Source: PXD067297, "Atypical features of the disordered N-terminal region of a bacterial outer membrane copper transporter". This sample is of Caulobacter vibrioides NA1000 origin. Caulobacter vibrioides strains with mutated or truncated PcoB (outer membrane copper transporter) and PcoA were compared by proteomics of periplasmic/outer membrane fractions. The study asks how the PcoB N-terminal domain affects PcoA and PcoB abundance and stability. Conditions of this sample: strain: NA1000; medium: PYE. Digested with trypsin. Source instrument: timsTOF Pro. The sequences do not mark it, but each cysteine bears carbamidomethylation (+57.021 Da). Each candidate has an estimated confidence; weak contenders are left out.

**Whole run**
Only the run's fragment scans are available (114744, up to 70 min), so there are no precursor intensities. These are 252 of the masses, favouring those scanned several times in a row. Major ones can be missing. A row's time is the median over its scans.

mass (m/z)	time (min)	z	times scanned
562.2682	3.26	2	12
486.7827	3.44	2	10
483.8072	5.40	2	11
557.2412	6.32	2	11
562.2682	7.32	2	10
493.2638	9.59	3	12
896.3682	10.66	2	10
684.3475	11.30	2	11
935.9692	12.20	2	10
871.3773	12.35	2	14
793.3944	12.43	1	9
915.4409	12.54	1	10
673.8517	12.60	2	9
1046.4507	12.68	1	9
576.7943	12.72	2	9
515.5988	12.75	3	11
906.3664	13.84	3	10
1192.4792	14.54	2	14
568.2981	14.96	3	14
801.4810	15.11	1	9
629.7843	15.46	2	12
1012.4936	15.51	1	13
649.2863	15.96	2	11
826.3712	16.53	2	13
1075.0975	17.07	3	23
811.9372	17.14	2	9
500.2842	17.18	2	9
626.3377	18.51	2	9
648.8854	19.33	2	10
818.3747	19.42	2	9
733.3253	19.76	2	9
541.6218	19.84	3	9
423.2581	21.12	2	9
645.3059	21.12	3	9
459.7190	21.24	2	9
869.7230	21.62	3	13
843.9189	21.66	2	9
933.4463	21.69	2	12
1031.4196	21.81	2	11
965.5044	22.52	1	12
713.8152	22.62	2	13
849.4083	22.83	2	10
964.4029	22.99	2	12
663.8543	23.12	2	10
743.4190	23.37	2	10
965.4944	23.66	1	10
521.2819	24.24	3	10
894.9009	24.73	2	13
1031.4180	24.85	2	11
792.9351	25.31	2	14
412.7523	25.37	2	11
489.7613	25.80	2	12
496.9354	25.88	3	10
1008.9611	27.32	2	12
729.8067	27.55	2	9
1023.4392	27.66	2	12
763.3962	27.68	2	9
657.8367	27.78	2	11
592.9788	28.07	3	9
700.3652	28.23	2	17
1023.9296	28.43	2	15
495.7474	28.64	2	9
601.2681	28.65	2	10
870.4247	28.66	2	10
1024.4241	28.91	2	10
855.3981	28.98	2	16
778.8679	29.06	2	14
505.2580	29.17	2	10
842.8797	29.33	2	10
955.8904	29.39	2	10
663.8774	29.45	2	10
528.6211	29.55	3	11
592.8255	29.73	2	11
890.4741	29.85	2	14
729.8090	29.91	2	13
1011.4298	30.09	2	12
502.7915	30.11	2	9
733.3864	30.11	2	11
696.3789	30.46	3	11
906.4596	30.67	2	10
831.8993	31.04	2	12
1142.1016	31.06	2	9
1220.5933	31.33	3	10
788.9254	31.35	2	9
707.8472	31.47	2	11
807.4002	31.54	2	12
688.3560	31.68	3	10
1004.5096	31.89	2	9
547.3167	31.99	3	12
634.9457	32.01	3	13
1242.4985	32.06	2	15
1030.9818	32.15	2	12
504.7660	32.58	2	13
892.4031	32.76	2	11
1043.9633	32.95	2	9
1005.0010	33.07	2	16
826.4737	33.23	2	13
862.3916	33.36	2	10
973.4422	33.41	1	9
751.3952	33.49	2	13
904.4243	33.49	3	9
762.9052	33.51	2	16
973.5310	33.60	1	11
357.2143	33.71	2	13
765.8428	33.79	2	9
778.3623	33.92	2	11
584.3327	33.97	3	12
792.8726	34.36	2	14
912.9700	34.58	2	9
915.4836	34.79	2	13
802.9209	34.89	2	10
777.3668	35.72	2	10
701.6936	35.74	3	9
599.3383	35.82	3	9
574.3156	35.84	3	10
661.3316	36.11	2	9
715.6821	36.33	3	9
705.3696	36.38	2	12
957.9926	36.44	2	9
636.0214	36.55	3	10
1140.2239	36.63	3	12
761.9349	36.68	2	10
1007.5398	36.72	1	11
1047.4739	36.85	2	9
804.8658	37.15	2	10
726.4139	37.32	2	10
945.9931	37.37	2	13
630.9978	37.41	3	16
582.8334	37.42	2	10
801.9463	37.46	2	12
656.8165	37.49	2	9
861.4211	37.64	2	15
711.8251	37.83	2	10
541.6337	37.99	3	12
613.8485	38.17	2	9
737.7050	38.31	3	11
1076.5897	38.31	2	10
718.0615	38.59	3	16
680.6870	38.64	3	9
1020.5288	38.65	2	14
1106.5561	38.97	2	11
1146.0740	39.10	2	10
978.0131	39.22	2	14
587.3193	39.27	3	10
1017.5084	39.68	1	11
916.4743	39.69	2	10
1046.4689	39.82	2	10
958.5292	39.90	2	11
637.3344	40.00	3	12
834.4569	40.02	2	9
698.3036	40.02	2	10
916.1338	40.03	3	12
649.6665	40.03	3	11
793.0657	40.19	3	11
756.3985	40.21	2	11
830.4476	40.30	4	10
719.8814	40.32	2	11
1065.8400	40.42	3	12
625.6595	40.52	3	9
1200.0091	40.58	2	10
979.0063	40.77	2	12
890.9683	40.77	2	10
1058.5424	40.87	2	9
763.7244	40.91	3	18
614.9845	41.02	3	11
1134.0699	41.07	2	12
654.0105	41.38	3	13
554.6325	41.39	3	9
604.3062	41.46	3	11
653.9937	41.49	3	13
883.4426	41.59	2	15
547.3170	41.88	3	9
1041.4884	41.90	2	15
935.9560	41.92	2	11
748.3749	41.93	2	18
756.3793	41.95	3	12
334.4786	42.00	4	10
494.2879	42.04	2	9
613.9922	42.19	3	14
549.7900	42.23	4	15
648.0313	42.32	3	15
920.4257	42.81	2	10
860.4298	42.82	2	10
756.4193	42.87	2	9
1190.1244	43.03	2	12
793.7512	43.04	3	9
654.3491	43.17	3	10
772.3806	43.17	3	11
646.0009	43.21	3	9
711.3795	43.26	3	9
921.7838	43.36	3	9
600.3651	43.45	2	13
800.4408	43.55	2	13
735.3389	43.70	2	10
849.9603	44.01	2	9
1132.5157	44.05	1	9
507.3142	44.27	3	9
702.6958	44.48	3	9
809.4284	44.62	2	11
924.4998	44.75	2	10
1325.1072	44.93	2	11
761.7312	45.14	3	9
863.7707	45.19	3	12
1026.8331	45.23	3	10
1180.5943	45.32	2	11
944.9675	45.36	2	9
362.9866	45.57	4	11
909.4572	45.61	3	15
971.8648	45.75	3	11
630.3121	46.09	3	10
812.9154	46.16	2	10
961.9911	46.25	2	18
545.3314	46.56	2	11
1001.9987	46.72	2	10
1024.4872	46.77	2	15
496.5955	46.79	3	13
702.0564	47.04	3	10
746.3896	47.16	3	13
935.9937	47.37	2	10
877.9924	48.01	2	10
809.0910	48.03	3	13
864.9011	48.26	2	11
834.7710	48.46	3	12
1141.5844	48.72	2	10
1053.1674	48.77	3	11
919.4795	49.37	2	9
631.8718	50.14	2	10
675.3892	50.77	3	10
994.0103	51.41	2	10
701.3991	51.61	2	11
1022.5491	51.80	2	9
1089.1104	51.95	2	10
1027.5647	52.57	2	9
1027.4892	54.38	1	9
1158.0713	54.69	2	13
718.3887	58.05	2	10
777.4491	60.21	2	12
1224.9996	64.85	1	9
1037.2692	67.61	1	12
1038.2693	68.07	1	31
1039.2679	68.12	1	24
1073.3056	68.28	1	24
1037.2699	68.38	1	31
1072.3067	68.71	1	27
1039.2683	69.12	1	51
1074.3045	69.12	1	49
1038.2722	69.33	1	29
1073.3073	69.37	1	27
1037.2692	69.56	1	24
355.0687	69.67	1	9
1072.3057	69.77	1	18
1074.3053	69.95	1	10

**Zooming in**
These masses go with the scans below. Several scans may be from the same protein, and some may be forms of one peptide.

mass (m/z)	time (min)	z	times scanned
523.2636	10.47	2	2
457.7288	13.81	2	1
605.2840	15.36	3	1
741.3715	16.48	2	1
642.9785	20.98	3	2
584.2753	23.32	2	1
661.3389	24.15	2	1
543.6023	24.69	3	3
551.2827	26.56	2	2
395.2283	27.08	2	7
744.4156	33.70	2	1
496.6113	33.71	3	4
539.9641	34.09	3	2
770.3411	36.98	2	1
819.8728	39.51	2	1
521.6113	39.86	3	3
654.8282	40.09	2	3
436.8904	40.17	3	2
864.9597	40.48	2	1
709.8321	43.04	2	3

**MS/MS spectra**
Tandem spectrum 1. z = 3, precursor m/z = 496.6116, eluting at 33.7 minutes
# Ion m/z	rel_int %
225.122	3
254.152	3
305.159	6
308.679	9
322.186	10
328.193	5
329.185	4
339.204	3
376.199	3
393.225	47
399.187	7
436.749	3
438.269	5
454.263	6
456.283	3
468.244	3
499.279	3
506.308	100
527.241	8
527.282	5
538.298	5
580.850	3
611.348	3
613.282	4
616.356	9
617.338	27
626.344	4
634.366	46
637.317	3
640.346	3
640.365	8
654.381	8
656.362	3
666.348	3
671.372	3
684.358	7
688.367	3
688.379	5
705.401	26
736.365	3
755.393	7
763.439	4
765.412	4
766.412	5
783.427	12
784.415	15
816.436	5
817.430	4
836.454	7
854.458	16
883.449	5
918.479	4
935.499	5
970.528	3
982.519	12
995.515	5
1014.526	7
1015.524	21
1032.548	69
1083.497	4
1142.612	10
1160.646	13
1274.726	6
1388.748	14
Annotated peaks:
322.186 → y2 +FR
393.225 → y3 +A
506.308 → y4 +L
634.366 → y5 +Q
705.401 → y6 +A
935.499 → y8 +TE
468.244 → y8^2
1032.548 → y9 +P
1160.646 → y10 +K
1388.748 → y12 +DL
328.193 → b3 +VDL
456.283 → b4 +K
654.381 → b6 +PT
783.427 → b7 +E
854.458 → b8 +A
982.519 → b9 +Q
305.159 → y2-NH3
376.199 → y3-NH3
617.338 → y5-NH3
688.379 → y6-NH3
816.436 → y7-H2O
817.430 → y7-NH3
918.479 → y8-NH3
1014.526 → y9-H2O
1015.524 → y9-NH3
1142.612 → y10-H2O
438.269 → b4-H2O
765.412 → b7-H2O
836.454 → b8-H2O
399.187 → PTEA internal
454.263 → DLKP internal
Assignment: VDLKPTEAQLAFR 99%
Protein: M61 glycyl aminopeptidase (CCNA_02622, A0A0H3CCL1)

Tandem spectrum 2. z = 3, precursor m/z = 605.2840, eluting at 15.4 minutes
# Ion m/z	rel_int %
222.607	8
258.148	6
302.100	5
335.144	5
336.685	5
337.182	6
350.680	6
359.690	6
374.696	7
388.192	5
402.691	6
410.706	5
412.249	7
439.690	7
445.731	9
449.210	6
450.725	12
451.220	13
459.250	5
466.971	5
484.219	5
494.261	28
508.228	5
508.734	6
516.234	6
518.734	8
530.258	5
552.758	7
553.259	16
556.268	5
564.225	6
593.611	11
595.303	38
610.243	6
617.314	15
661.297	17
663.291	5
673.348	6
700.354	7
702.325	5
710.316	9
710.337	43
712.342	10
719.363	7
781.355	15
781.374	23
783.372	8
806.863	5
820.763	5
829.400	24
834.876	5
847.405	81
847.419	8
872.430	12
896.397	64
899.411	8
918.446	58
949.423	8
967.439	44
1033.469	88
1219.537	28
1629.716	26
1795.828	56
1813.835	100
Annotated peaks:
494.261 → y4
595.303 → y5 +T
710.337 → y6 +D
781.374 → y7 +A
896.397 → y8 +D
967.439 → y9 +A
484.219 → y9^2
1629.716 → y15
459.250 → b4
617.314 → b6 +TG
359.690 → b7^2 +T
847.405 → b8 +E
918.446 → b9 +A
1033.469 → b10 +D
552.758 → b11^2 +A
1219.537 → b12 +D
258.148 → y2-H2O
949.423 → y9-H2O
700.354 → b7-H2O
350.680 → b7-H2O^2
829.400 → b8-H2O
450.725 → b9-H2O^2
508.228 → b10-H2O^2
1813.835 → p
302.100 → DAD internal
508.734 → b10-H2O^2+i
Assignment: ALHHTGTEADADTFAEK 99%
Protein: M61 glycyl aminopeptidase (CCNA_02622, A0A0H3CCL1)

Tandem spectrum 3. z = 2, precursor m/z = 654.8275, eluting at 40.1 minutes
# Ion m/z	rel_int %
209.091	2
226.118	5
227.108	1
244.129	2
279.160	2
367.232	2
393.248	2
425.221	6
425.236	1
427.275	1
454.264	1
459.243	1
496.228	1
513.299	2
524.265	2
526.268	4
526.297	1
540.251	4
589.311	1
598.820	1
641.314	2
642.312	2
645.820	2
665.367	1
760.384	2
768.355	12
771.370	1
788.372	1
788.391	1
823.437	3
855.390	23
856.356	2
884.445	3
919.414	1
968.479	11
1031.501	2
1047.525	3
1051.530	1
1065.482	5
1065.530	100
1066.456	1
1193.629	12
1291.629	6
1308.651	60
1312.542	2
Annotated peaks:
425.221 → y3 +FMK
540.251 → y4 +D
768.355 → y6 +LD
855.390 → y7 +S
968.479 → y8 +L
1065.530 → y9 +P
1193.629 → y10 +K
244.129 → b2 +DK
454.264 → b4 +PL
884.445 → b8
1031.501 → b9 +F
1047.525 → y9-H2O
226.118 → b2-H2O
524.265 → b5-NH3
645.820 → p-H2O^2
1308.651 → p
641.314 → PLSLDD internal
Assignment: DKPLSLDDFMK 99%
Protein: M61 glycyl aminopeptidase (CCNA_02622, A0A0H3CCL1)

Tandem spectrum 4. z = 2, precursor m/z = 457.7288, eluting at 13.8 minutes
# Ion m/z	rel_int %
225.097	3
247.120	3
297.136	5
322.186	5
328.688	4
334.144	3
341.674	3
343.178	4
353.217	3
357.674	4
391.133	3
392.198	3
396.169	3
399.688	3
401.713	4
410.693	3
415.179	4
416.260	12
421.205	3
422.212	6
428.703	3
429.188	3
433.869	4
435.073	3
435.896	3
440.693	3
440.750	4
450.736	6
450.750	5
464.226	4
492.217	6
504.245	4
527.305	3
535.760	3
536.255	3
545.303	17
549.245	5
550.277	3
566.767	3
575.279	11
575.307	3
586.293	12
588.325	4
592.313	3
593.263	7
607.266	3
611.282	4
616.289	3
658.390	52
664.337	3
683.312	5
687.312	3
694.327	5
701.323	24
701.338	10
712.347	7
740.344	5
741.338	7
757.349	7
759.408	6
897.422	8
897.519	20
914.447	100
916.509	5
Annotated peaks:
322.186 → y2 +FR
586.293 → y4 +YT
701.323 → y5 +D
492.217 → b4
593.263 → b5 +T
297.136 → b5^2
740.344 → b6 +F
683.312 → y5-H2O
464.226 → a4
914.447 → p
Assignment: GRDYTFR 90%
Protein: M61 glycyl aminopeptidase (CCNA_02622, A0A0H3CCL1)

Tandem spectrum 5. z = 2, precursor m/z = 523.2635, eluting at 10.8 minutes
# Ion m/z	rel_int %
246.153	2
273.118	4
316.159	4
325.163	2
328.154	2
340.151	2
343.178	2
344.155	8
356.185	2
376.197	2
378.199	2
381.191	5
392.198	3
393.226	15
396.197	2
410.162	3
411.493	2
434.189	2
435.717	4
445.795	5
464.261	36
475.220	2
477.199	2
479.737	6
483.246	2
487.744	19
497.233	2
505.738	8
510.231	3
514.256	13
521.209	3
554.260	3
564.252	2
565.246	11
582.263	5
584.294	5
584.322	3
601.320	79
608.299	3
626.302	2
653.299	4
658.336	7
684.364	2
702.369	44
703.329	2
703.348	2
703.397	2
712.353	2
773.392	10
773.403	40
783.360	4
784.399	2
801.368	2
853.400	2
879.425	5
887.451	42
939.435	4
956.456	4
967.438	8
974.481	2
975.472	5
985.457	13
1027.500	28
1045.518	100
Annotated peaks:
246.153 → y2 +AR
393.226 → y3 +F
464.261 → y4 +A
601.320 → y5 +H
702.369 → y6 +T
773.403 → y7 +A
887.451 → y8 +N
974.481 → y9 +S
487.744 → y9^2
273.118 → b3 +ASN
344.155 → b4 +A
582.263 → b6 +TH
653.299 → b7 +A
376.197 → y3-NH3
584.294 → y5-NH3
684.364 → y6-H2O
343.178 → y6-NH3^2
378.199 → y7-H2O^2
435.717 → y8-NH3^2
564.252 → b6-H2O
853.400 → b9-H2O
316.159 → a4
514.256 → p-H2O^2
1045.518 → p
Assignment: ASNATHAFAR 99%
Protein: Probable peptidoglycan glycosyltransferase FtsW (ftsW, B8H092)

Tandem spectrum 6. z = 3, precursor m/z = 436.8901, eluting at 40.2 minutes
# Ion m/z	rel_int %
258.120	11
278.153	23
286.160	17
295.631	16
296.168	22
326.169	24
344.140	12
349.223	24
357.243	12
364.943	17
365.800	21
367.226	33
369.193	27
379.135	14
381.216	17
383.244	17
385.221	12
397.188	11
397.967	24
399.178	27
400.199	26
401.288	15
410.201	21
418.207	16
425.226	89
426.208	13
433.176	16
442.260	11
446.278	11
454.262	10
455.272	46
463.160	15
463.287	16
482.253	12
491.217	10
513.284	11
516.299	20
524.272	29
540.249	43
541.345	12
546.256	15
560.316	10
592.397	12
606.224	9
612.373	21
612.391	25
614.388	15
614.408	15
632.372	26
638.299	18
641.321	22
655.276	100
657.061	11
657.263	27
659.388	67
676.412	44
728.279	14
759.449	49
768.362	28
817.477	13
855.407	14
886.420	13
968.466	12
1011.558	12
Same neutral mass as scan 3, at another charge and at about the same time. Shared peaks include scan 3's b4, y3, y4, y6, y7 and y8.
Annotated peaks:
278.153 → y2 +MK
425.226 → y3 +F
540.249 → y4 +D
655.276 → y5 +D
768.362 → y6 +L
855.407 → y7 +S
968.466 → y8 +L
454.262 → b4
524.272 → b5-NH3
491.217 → LDDF internal
Assignment: DKPLSLDDFMK 99%
Protein: M61 glycyl aminopeptidase (CCNA_02622, A0A0H3CCL1)

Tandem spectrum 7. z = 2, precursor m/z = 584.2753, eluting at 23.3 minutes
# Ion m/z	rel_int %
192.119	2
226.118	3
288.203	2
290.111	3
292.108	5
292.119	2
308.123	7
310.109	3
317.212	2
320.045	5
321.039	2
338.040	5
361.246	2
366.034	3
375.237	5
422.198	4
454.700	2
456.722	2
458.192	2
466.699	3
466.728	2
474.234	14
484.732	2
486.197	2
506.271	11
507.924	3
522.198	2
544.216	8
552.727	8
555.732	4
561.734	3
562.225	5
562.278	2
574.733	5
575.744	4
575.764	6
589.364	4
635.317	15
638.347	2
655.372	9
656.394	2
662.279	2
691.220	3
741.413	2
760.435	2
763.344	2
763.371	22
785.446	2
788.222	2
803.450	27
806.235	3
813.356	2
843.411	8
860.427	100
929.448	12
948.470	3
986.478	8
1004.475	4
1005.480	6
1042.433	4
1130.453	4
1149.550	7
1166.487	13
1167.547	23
Annotated peaks:
288.203 → y2 +LR
375.237 → y3 +S
506.271 → y4 +M
635.317 → y5 +E
763.371 → y6 +Q
860.427 → y7 +P
474.234 → y8^2 +S
1004.475 → y9 +G
308.123 → b3 +YGS
662.279 → b6 +PQE
843.411 → y7-NH3
422.198 → y7-NH3^2
929.448 → y8-H2O
986.478 → y9-H2O
290.111 → b3-H2O
575.764 → p-NH3^2
1167.547 → p
226.118 → PQ internal
486.197 → PQEM internal
Assignment: YGSPQEMSLR 99%
Protein: M61 glycyl aminopeptidase (CCNA_02622, A0A0H3CCL1)

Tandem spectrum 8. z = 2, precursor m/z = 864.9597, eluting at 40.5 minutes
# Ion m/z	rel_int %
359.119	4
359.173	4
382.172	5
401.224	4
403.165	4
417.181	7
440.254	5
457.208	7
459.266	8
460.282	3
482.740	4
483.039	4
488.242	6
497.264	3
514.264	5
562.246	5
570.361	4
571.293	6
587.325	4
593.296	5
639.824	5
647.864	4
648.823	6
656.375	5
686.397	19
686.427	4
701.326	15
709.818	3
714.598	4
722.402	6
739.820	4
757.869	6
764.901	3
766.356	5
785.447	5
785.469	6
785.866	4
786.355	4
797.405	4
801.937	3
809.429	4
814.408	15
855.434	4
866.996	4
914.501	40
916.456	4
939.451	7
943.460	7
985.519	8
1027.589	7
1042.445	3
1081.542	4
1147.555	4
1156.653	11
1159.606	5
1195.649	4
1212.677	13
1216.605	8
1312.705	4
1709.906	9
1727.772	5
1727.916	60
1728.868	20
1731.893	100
Annotated peaks: none made
Assignment: no reliable match
Several fragments fit a peptide of similar m/z: MLGDVGQIEVVQANVR/2 at m/z 864.46, with b4 417.181, y4 459.266, y5 587.325, y6 686.397, b7 701.326, b8 814.408, y8 914.501, b9 943.460, y9 1027.589, y11 1212.677

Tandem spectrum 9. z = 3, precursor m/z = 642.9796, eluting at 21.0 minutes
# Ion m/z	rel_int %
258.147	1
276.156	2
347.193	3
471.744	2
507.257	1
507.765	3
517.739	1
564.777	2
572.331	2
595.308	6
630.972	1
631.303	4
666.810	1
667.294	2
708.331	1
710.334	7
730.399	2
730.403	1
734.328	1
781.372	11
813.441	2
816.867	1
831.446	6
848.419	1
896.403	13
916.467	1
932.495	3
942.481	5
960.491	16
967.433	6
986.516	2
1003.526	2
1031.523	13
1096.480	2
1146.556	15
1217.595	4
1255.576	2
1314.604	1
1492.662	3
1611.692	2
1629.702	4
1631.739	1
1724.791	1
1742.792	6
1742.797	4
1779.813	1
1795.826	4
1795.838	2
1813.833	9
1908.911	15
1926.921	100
Against scan 2, this peptide measures about 113.09 Da heavier. Recurring here: scan 2's y5, y6, y7, y8, y9 and y15. Shifted by that mass: scan 2's b4 to 572.331 (b5 here), b6 to 730.399 (b7 here), b8 to 960.491 (b9 here), b9 to 1031.523 (b10 here), b10 to 1146.556 (b11 here).
Annotated peaks:
276.156 → y2 +EK
347.193 → y3 +A
595.308 → y5 +TF
710.334 → y6 +D
781.372 → y7 +A
896.403 → y8 +D
967.433 → y9 +A
1096.480 → y10 +E
1492.662 → y14
1629.702 → y15 +H
1742.797 → y16 +L
1813.833 → y17 +A
572.331 → b5
730.399 → b7 +TG
831.446 → b8 +T
960.491 → b9 +E
1031.523 → b10 +A
1146.556 → b11 +D
1217.595 → b12 +A
666.810 → b13^2 +D
258.147 → y2-H2O
1611.692 → y15-H2O
1724.791 → y16-H2O
1795.826 → y17-H2O
813.441 → b8-H2O
942.481 → b9-H2O
471.744 → b9-H2O^2
507.257 → b10-H2O^2
564.777 → b11-H2O^2
1314.604 → b13-H2O
708.331 → b14-H2O^2
932.495 → a9
1003.526 → a10
1926.921 → p
Assignment: LALHHTGTEADADTFAEK 99%
Protein: M61 glycyl aminopeptidase (CCNA_02622, A0A0H3CCL1)

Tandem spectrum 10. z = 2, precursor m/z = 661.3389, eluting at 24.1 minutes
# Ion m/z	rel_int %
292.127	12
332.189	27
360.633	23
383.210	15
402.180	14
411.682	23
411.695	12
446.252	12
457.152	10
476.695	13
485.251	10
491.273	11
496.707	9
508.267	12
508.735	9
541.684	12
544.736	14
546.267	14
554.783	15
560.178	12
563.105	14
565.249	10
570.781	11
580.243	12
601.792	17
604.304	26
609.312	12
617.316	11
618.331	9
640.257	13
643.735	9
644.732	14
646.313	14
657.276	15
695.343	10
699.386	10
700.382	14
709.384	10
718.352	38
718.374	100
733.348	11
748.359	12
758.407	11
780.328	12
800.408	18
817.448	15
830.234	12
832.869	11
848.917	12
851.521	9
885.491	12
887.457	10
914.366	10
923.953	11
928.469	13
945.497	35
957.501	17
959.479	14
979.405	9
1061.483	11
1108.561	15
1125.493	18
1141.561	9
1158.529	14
Annotated peaks:
332.189 → y4
617.316 → y7 +AVD
718.374 → y8 +T
817.448 → y9 +V
945.497 → y10 +Q
1108.561 → y11 +Y
554.783 → y11^2
604.304 → b5
800.408 → y9-NH3
928.469 → y10-NH3
546.267 → y11-NH3^2
1158.529 → b12-NH3
Assignment: NVYQVTAVDGAGK 99%
Protein: M61 glycyl aminopeptidase (CCNA_02622, A0A0H3CCL1)

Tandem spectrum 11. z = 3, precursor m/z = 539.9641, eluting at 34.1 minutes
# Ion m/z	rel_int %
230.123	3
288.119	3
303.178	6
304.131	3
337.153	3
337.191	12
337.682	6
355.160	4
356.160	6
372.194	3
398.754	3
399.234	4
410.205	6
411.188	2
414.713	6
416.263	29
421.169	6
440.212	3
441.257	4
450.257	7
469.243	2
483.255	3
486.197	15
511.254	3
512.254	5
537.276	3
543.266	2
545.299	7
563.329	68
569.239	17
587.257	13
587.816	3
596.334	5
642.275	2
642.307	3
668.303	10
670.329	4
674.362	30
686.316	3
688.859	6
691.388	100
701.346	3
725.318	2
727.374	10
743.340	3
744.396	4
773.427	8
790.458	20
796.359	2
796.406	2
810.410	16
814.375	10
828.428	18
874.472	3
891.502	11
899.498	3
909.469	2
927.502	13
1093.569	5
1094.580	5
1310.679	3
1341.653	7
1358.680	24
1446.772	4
Annotated peaks:
303.178 → y2 +QR
416.263 → y3 +I
563.329 → y4 +F
691.388 → y5 +Q
790.458 → y6 +V
891.502 → y7 +T
1093.569 → y9 +AM
688.859 → y12^2 +PGE
596.334 → b6
727.374 → b7 +M
828.428 → b8 +T
414.713 → b8^2
927.502 → b9 +V
399.234 → y3-NH3
674.362 → y5-NH3
337.682 → y5-NH3^2
773.427 → y6-NH3
874.472 → y7-NH3
1358.680 → y12-H2O
744.396 → y13-NH3^2
810.410 → b8-H2O
909.469 → b9-H2O
899.498 → a9
304.131 → AMT internal
355.160 → PGEA internal
486.197 → PGEAM internal
1094.580 → y9+i
Assignment: LKPGEAMTVQFIQR 99%
Protein: M61 glycyl aminopeptidase (CCNA_02622, A0A0H3CCL1)

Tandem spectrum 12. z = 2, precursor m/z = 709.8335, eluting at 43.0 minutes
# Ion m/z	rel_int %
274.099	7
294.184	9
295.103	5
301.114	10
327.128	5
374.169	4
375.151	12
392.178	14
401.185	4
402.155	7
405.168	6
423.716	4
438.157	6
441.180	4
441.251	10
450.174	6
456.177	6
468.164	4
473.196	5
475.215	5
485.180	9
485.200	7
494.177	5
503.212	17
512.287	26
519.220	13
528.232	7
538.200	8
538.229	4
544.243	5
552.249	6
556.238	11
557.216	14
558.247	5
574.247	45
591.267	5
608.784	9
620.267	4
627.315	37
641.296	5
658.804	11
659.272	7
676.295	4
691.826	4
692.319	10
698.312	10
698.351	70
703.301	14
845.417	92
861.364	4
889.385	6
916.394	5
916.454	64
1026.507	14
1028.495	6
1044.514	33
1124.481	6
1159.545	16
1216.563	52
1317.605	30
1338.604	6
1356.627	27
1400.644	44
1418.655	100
Annotated peaks:
294.184 → y2 +FK
441.251 → y3 +F
512.287 → y4 +A
627.315 → y5 +D
698.351 → y6 +A
845.417 → y7 +F
916.454 → y8 +A
1044.514 → y9 +Q
1159.545 → y10 +D
1216.563 → y11 +G
608.784 → y11^2
1317.605 → y12 +T
375.151 → b4
503.212 → b5 +Q
574.247 → b6 +A
1026.507 → y9-H2O
485.200 → b5-H2O
556.238 → b6-H2O
557.216 → b6-NH3
703.301 → b7-H2O
475.215 → a5
1418.655 → p
301.114 → GDQ internal
Assignment: TTGDQAFADAFFK 99%
Protein: M61 glycyl aminopeptidase (CCNA_02622, A0A0H3CCL1)

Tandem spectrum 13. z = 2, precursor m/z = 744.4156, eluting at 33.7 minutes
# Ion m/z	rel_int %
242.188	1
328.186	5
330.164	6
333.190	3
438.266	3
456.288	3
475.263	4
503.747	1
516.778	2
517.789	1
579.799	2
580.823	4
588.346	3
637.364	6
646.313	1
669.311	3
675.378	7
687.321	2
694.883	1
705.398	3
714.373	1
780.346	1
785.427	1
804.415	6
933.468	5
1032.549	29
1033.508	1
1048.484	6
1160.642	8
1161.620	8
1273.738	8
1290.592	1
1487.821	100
The same neutral mass as scan 1, in a different charge state and at about the same time. Shared peaks include that scan's b3, b4, y6, y9 and y10.
Annotated peaks:
705.398 → y6
1032.549 → y9 +PTE
516.778 → y9^2
1160.642 → y10 +K
580.823 → y10^2
1273.738 → y11 +L
637.364 → y11^2
694.883 → y12^2 +D
328.186 → b3 +VDL
456.288 → b4 +K
438.266 → b4-H2O
1487.821 → p
Assignment: VDLKPTEAQLAFR 90%
Protein: M61 glycyl aminopeptidase (CCNA_02622, A0A0H3CCL1)

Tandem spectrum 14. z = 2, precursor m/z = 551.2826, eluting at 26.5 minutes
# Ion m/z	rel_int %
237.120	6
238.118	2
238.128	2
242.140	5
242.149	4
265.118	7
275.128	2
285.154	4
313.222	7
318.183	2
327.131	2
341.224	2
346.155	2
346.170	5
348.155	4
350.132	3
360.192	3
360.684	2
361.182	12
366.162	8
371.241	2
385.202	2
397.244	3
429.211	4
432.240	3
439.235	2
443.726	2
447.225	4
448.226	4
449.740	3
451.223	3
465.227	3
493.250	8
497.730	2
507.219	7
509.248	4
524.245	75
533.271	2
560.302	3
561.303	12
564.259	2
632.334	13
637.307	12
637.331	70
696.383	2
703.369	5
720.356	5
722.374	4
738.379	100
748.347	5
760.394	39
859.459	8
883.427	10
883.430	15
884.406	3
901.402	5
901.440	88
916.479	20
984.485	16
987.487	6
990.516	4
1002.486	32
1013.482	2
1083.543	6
Annotated peaks:
361.182 → y3 +ADR
524.245 → y4 +Y
637.331 → y5 +L
738.379 → y6 +T
901.440 → y7 +Y
451.223 → y7^2
1002.486 → y8 +T
507.219 → y4-NH3
360.684 → y6-H2O^2
883.430 → y7-H2O
884.406 → y7-NH3
984.485 → y8-H2O
447.225 → b4-H2O
560.302 → b5-H2O
237.120 → TY-CO internal
265.118 → TY internal
348.155 → TYT-H2O internal
350.132 → YAD internal
366.162 → TYT internal
Assignment: VTYTLYADR 99%
Protein: M61 glycyl aminopeptidase (CCNA_02622, A0A0H3CCL1)
Apparently also in the isolation window: IAGVGAASDALR/2 at m/z 550.81, with b3 242.149, y6 632.334, y7 703.369, y8 760.394, y9 859.459, y10 916.479

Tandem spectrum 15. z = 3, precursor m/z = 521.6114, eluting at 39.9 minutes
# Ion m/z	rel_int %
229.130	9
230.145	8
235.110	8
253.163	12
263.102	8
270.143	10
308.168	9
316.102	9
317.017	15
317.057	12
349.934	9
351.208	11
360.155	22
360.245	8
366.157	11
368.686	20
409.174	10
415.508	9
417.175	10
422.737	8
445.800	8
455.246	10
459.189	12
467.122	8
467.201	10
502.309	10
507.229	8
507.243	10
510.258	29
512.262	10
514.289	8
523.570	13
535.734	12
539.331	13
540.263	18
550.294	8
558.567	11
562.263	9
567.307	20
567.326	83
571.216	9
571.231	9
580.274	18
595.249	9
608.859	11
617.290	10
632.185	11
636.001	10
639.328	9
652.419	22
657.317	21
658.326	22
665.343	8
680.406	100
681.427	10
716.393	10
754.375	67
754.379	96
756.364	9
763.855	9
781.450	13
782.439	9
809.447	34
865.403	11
Annotated peaks:
510.258 → y4
657.317 → y5 +F
754.375 → y6 +P
567.326 → b5
680.406 → b6 +L
809.447 → b7 +E
658.326 → b11^2
368.686 → y6-H2O^2
865.403 → y7-H2O
253.163 → b2-NH3
550.294 → b5-NH3
539.331 → a5
781.450 → a7
360.155 → PFD internal
540.263 → PAELE internal
Assignment: IRPAELEPFDFTK 99%
Protein: M61 glycyl aminopeptidase (CCNA_02622, A0A0H3CCL1)

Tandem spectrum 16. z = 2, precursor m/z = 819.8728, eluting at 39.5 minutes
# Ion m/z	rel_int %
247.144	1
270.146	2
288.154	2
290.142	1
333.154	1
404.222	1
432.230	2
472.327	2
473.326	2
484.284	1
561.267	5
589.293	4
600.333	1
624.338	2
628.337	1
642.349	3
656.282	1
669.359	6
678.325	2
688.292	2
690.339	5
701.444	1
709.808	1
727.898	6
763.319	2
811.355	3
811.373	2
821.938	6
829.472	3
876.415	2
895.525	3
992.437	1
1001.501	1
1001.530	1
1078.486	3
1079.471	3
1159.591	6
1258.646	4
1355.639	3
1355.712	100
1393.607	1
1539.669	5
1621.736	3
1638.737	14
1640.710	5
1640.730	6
Annotated peaks:
290.142 → y2 +DR
589.293 → y5 +DAL
690.339 → y6 +T
876.415 → y7 +W
1078.486 → y9 +SD
1539.669 → y13
247.144 → b2 +VF
432.230 → b4 +AN
561.267 → b5 +E
763.319 → b7 +SD
688.292 → y12-NH3^2
811.355 → p-NH3^2
1638.737 → p
Assignment: VFANESDWTDALDR 90%
Protein: M61 glycyl aminopeptidase (CCNA_02622, A0A0H3CCL1)

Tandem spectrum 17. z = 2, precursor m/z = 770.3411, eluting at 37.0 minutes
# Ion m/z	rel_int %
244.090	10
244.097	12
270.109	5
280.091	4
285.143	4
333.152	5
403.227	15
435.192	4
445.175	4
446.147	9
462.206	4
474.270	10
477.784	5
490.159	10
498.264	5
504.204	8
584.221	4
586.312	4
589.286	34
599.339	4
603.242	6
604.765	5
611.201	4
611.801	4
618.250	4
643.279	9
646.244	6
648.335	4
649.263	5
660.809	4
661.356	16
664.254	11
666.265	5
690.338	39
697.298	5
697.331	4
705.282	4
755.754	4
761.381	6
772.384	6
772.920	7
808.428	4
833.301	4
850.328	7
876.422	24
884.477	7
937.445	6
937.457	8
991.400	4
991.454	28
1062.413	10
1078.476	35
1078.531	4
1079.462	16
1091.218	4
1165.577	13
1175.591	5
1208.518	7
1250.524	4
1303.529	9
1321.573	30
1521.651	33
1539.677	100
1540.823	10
Relative to scan 16, this peptide measures about 99.06 Da lighter. Shared peaks include that scan's y5, y6, y7 and y9. Shifted by that mass: scan 16's b5 to 462.206 (b4 here), b7 to 664.254 (b6 here).
Annotated peaks:
403.227 → y3 +LDR
474.270 → y4 +A
589.286 → y5 +D
690.338 → y6 +T
876.422 → y7 +W
991.454 → y8 +D
1078.476 → y9 +S
1321.573 → y11 +NE
333.152 → b3 +FAN
462.206 → b4 +E
664.254 → b6 +SD
850.328 → b7 +W
1250.524 → b11
1303.529 → y11-H2O
445.175 → b4-NH3
646.244 → b6-H2O
833.301 → b7-NH3
446.147 → NESD internal
Assignment: FANESDWTDALDR 99%
Protein: M61 glycyl aminopeptidase (CCNA_02622, A0A0H3CCL1)

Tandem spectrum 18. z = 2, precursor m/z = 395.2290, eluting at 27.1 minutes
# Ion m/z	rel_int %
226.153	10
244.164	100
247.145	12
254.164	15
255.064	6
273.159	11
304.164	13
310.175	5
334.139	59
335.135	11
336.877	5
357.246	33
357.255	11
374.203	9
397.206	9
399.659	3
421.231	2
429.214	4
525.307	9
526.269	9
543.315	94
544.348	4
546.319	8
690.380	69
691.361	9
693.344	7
Annotated peaks:
244.164 → y2 +PK
357.246 → y3 +L
543.315 → y5 +GE
690.380 → y6 +F
247.145 → b2 +VF
304.164 → b3 +G
226.153 → y2-H2O
525.307 → y5-H2O
334.139 → FGE internal
397.206 → GELP internal
Assignment: VFGELPK 99%
Protein: M61 glycyl aminopeptidase (CCNA_02622, A0A0H3CCL1)

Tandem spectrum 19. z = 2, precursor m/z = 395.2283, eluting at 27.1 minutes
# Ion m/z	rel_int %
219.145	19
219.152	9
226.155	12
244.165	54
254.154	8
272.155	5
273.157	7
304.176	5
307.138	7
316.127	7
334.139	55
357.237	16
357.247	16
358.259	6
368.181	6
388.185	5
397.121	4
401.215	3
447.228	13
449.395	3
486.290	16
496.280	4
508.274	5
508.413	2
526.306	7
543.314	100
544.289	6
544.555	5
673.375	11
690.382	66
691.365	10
Same precursor as scan 18 and at about the same time. Shared peaks include that scan's y2, y3, y5 and y6.
Annotated peaks:
244.165 → y2 +PK
357.247 → y3 +L
486.290 → y4 +E
543.314 → y5 +G
272.155 → y5^2
690.382 → y6 +F
226.155 → y2-H2O
219.152 → a2
316.127 → FGE-H2O internal
334.139 → FGE internal
Assignment: VFGELPK 99%
Protein: M61 glycyl aminopeptidase (CCNA_02622, A0A0H3CCL1)

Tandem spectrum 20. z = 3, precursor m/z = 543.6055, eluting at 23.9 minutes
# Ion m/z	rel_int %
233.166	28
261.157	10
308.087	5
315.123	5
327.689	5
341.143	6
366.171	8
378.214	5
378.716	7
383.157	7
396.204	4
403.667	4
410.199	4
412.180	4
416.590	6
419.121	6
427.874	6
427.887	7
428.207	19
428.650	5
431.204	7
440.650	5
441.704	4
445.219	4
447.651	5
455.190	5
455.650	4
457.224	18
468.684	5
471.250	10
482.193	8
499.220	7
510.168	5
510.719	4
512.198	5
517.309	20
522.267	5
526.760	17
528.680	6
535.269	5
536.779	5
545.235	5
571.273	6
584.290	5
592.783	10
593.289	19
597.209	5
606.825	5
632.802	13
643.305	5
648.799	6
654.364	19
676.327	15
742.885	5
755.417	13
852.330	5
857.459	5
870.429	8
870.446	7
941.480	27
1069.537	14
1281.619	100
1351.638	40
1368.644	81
Annotated peaks:
517.309 → y4
654.364 → y5 +H
327.689 → y5^2
755.417 → y6 +T
378.214 → y6^2
870.446 → y7 +D
941.480 → y8 +A
471.250 → y8^2
1069.537 → y9 +Q
535.269 → y9^2
592.783 → y10^2 +D
1281.619 → y11 +P
1368.644 → y12 +S
261.157 → b2 +FL
526.760 → y9-NH3^2
632.802 → y11-NH3^2
1351.638 → y12-NH3
676.327 → y12-NH3^2
233.166 → a2
341.143 → PDQ internal
412.180 → PDQA internal
Assignment: FLSPDQADTHQITR 99%
Protein: Probable peptidoglycan glycosyltransferase FtsW (ftsW, B8H092)

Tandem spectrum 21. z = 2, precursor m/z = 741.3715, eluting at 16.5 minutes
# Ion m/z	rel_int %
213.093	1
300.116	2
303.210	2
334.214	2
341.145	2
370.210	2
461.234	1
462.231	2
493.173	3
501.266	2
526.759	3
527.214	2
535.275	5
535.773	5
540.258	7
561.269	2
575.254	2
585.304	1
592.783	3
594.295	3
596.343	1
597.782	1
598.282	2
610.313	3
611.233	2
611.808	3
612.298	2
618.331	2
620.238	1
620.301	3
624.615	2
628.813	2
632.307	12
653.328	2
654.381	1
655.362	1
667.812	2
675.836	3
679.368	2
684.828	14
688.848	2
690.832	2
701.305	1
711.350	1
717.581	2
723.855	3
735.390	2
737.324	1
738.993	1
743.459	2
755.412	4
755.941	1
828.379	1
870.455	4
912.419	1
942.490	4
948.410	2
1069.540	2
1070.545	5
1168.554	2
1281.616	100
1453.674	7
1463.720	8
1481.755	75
Compared with scan 20, the neutral mass is about 147.07 Da lighter. Shared peaks include that scan's y6, y7, y9, y9^2, y10^2 and y11.
Annotated peaks:
654.381 → y5
755.412 → y6 +T
870.455 → y7 +D
1069.540 → y9 +QA
535.275 → y9^2
592.783 → y10^2 +D
1281.616 → y11 +P
684.828 → y12^2 +S
612.298 → b6
828.379 → b8 +DT
462.231 → y8-H2O^2
526.759 → y9-NH3^2
632.307 → y11-H2O^2
675.836 → y12-H2O^2
594.295 → b6-H2O
948.410 → b9-NH3
341.145 → PDQ internal
535.773 → y9^2+i
Assignment: LSPDQADTHQITR 99%
Protein: Probable peptidoglycan glycosyltransferase FtsW (ftsW, B8H092)

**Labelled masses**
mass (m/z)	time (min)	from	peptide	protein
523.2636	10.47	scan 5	ASNATHAFAR	ftsW
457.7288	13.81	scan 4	GRDYTFR	M61 glycyl aminopeptidase (A0A0H3CCL1)
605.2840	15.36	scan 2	ALHHTGTEADADTFAEK	M61 glycyl aminopeptidase (A0A0H3CCL1)
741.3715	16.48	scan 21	LSPDQADTHQITR	ftsW
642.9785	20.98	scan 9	LALHHTGTEADADTFAEK	M61 glycyl aminopeptidase (A0A0H3CCL1)
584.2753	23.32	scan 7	YGSPQEMSLR	M61 glycyl aminopeptidase (A0A0H3CCL1)
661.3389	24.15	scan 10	NVYQVTAVDGAGK	M61 glycyl aminopeptidase (A0A0H3CCL1)
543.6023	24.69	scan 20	FLSPDQADTHQITR	ftsW
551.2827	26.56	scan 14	VTYTLYADR	M61 glycyl aminopeptidase (A0A0H3CCL1)
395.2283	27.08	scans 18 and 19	VFGELPK	M61 glycyl aminopeptidase (A0A0H3CCL1)
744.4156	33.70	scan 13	VDLKPTEAQLAFR	M61 glycyl aminopeptidase (A0A0H3CCL1)
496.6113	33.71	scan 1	VDLKPTEAQLAFR	M61 glycyl aminopeptidase (A0A0H3CCL1)
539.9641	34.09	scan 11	LKPGEAMTVQFIQR	M61 glycyl aminopeptidase (A0A0H3CCL1)
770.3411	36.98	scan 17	FANESDWTDALDR	M61 glycyl aminopeptidase (A0A0H3CCL1)
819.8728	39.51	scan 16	VFANESDWTDALDR	M61 glycyl aminopeptidase (A0A0H3CCL1)
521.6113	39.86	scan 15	IRPAELEPFDFTK	M61 glycyl aminopeptidase (A0A0H3CCL1)
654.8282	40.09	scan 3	DKPLSLDDFMK	M61 glycyl aminopeptidase (A0A0H3CCL1)
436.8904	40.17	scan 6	DKPLSLDDFMK	M61 glycyl aminopeptidase (A0A0H3CCL1)
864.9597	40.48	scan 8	unlabelled	-
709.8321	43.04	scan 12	TTGDQAFADAFFK	M61 glycyl aminopeptidase (A0A0H3CCL1)

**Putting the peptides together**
- Scans 1, 2, 3, 4, 6, 7, 9, 10, 11, 12, 13, 14, 15, 16, 17, 18 and 19: 14 peptides of M61 glycyl aminopeptidase (CCNA_02622, A0A0H3CCL1). These scans cover residues 78-90, 113-121, 209-233, 244-250, 309-321, 373-382, 422-432, 457-469, 543-570 and 594-606 of its 618 residues.
- Scans 5, 20 and 21: 3 peptides of Probable peptidoglycan glycosyltransferase FtsW (ftsW, B8H092). These scans cover residues 2-11 and 229-242 of its 390 residues.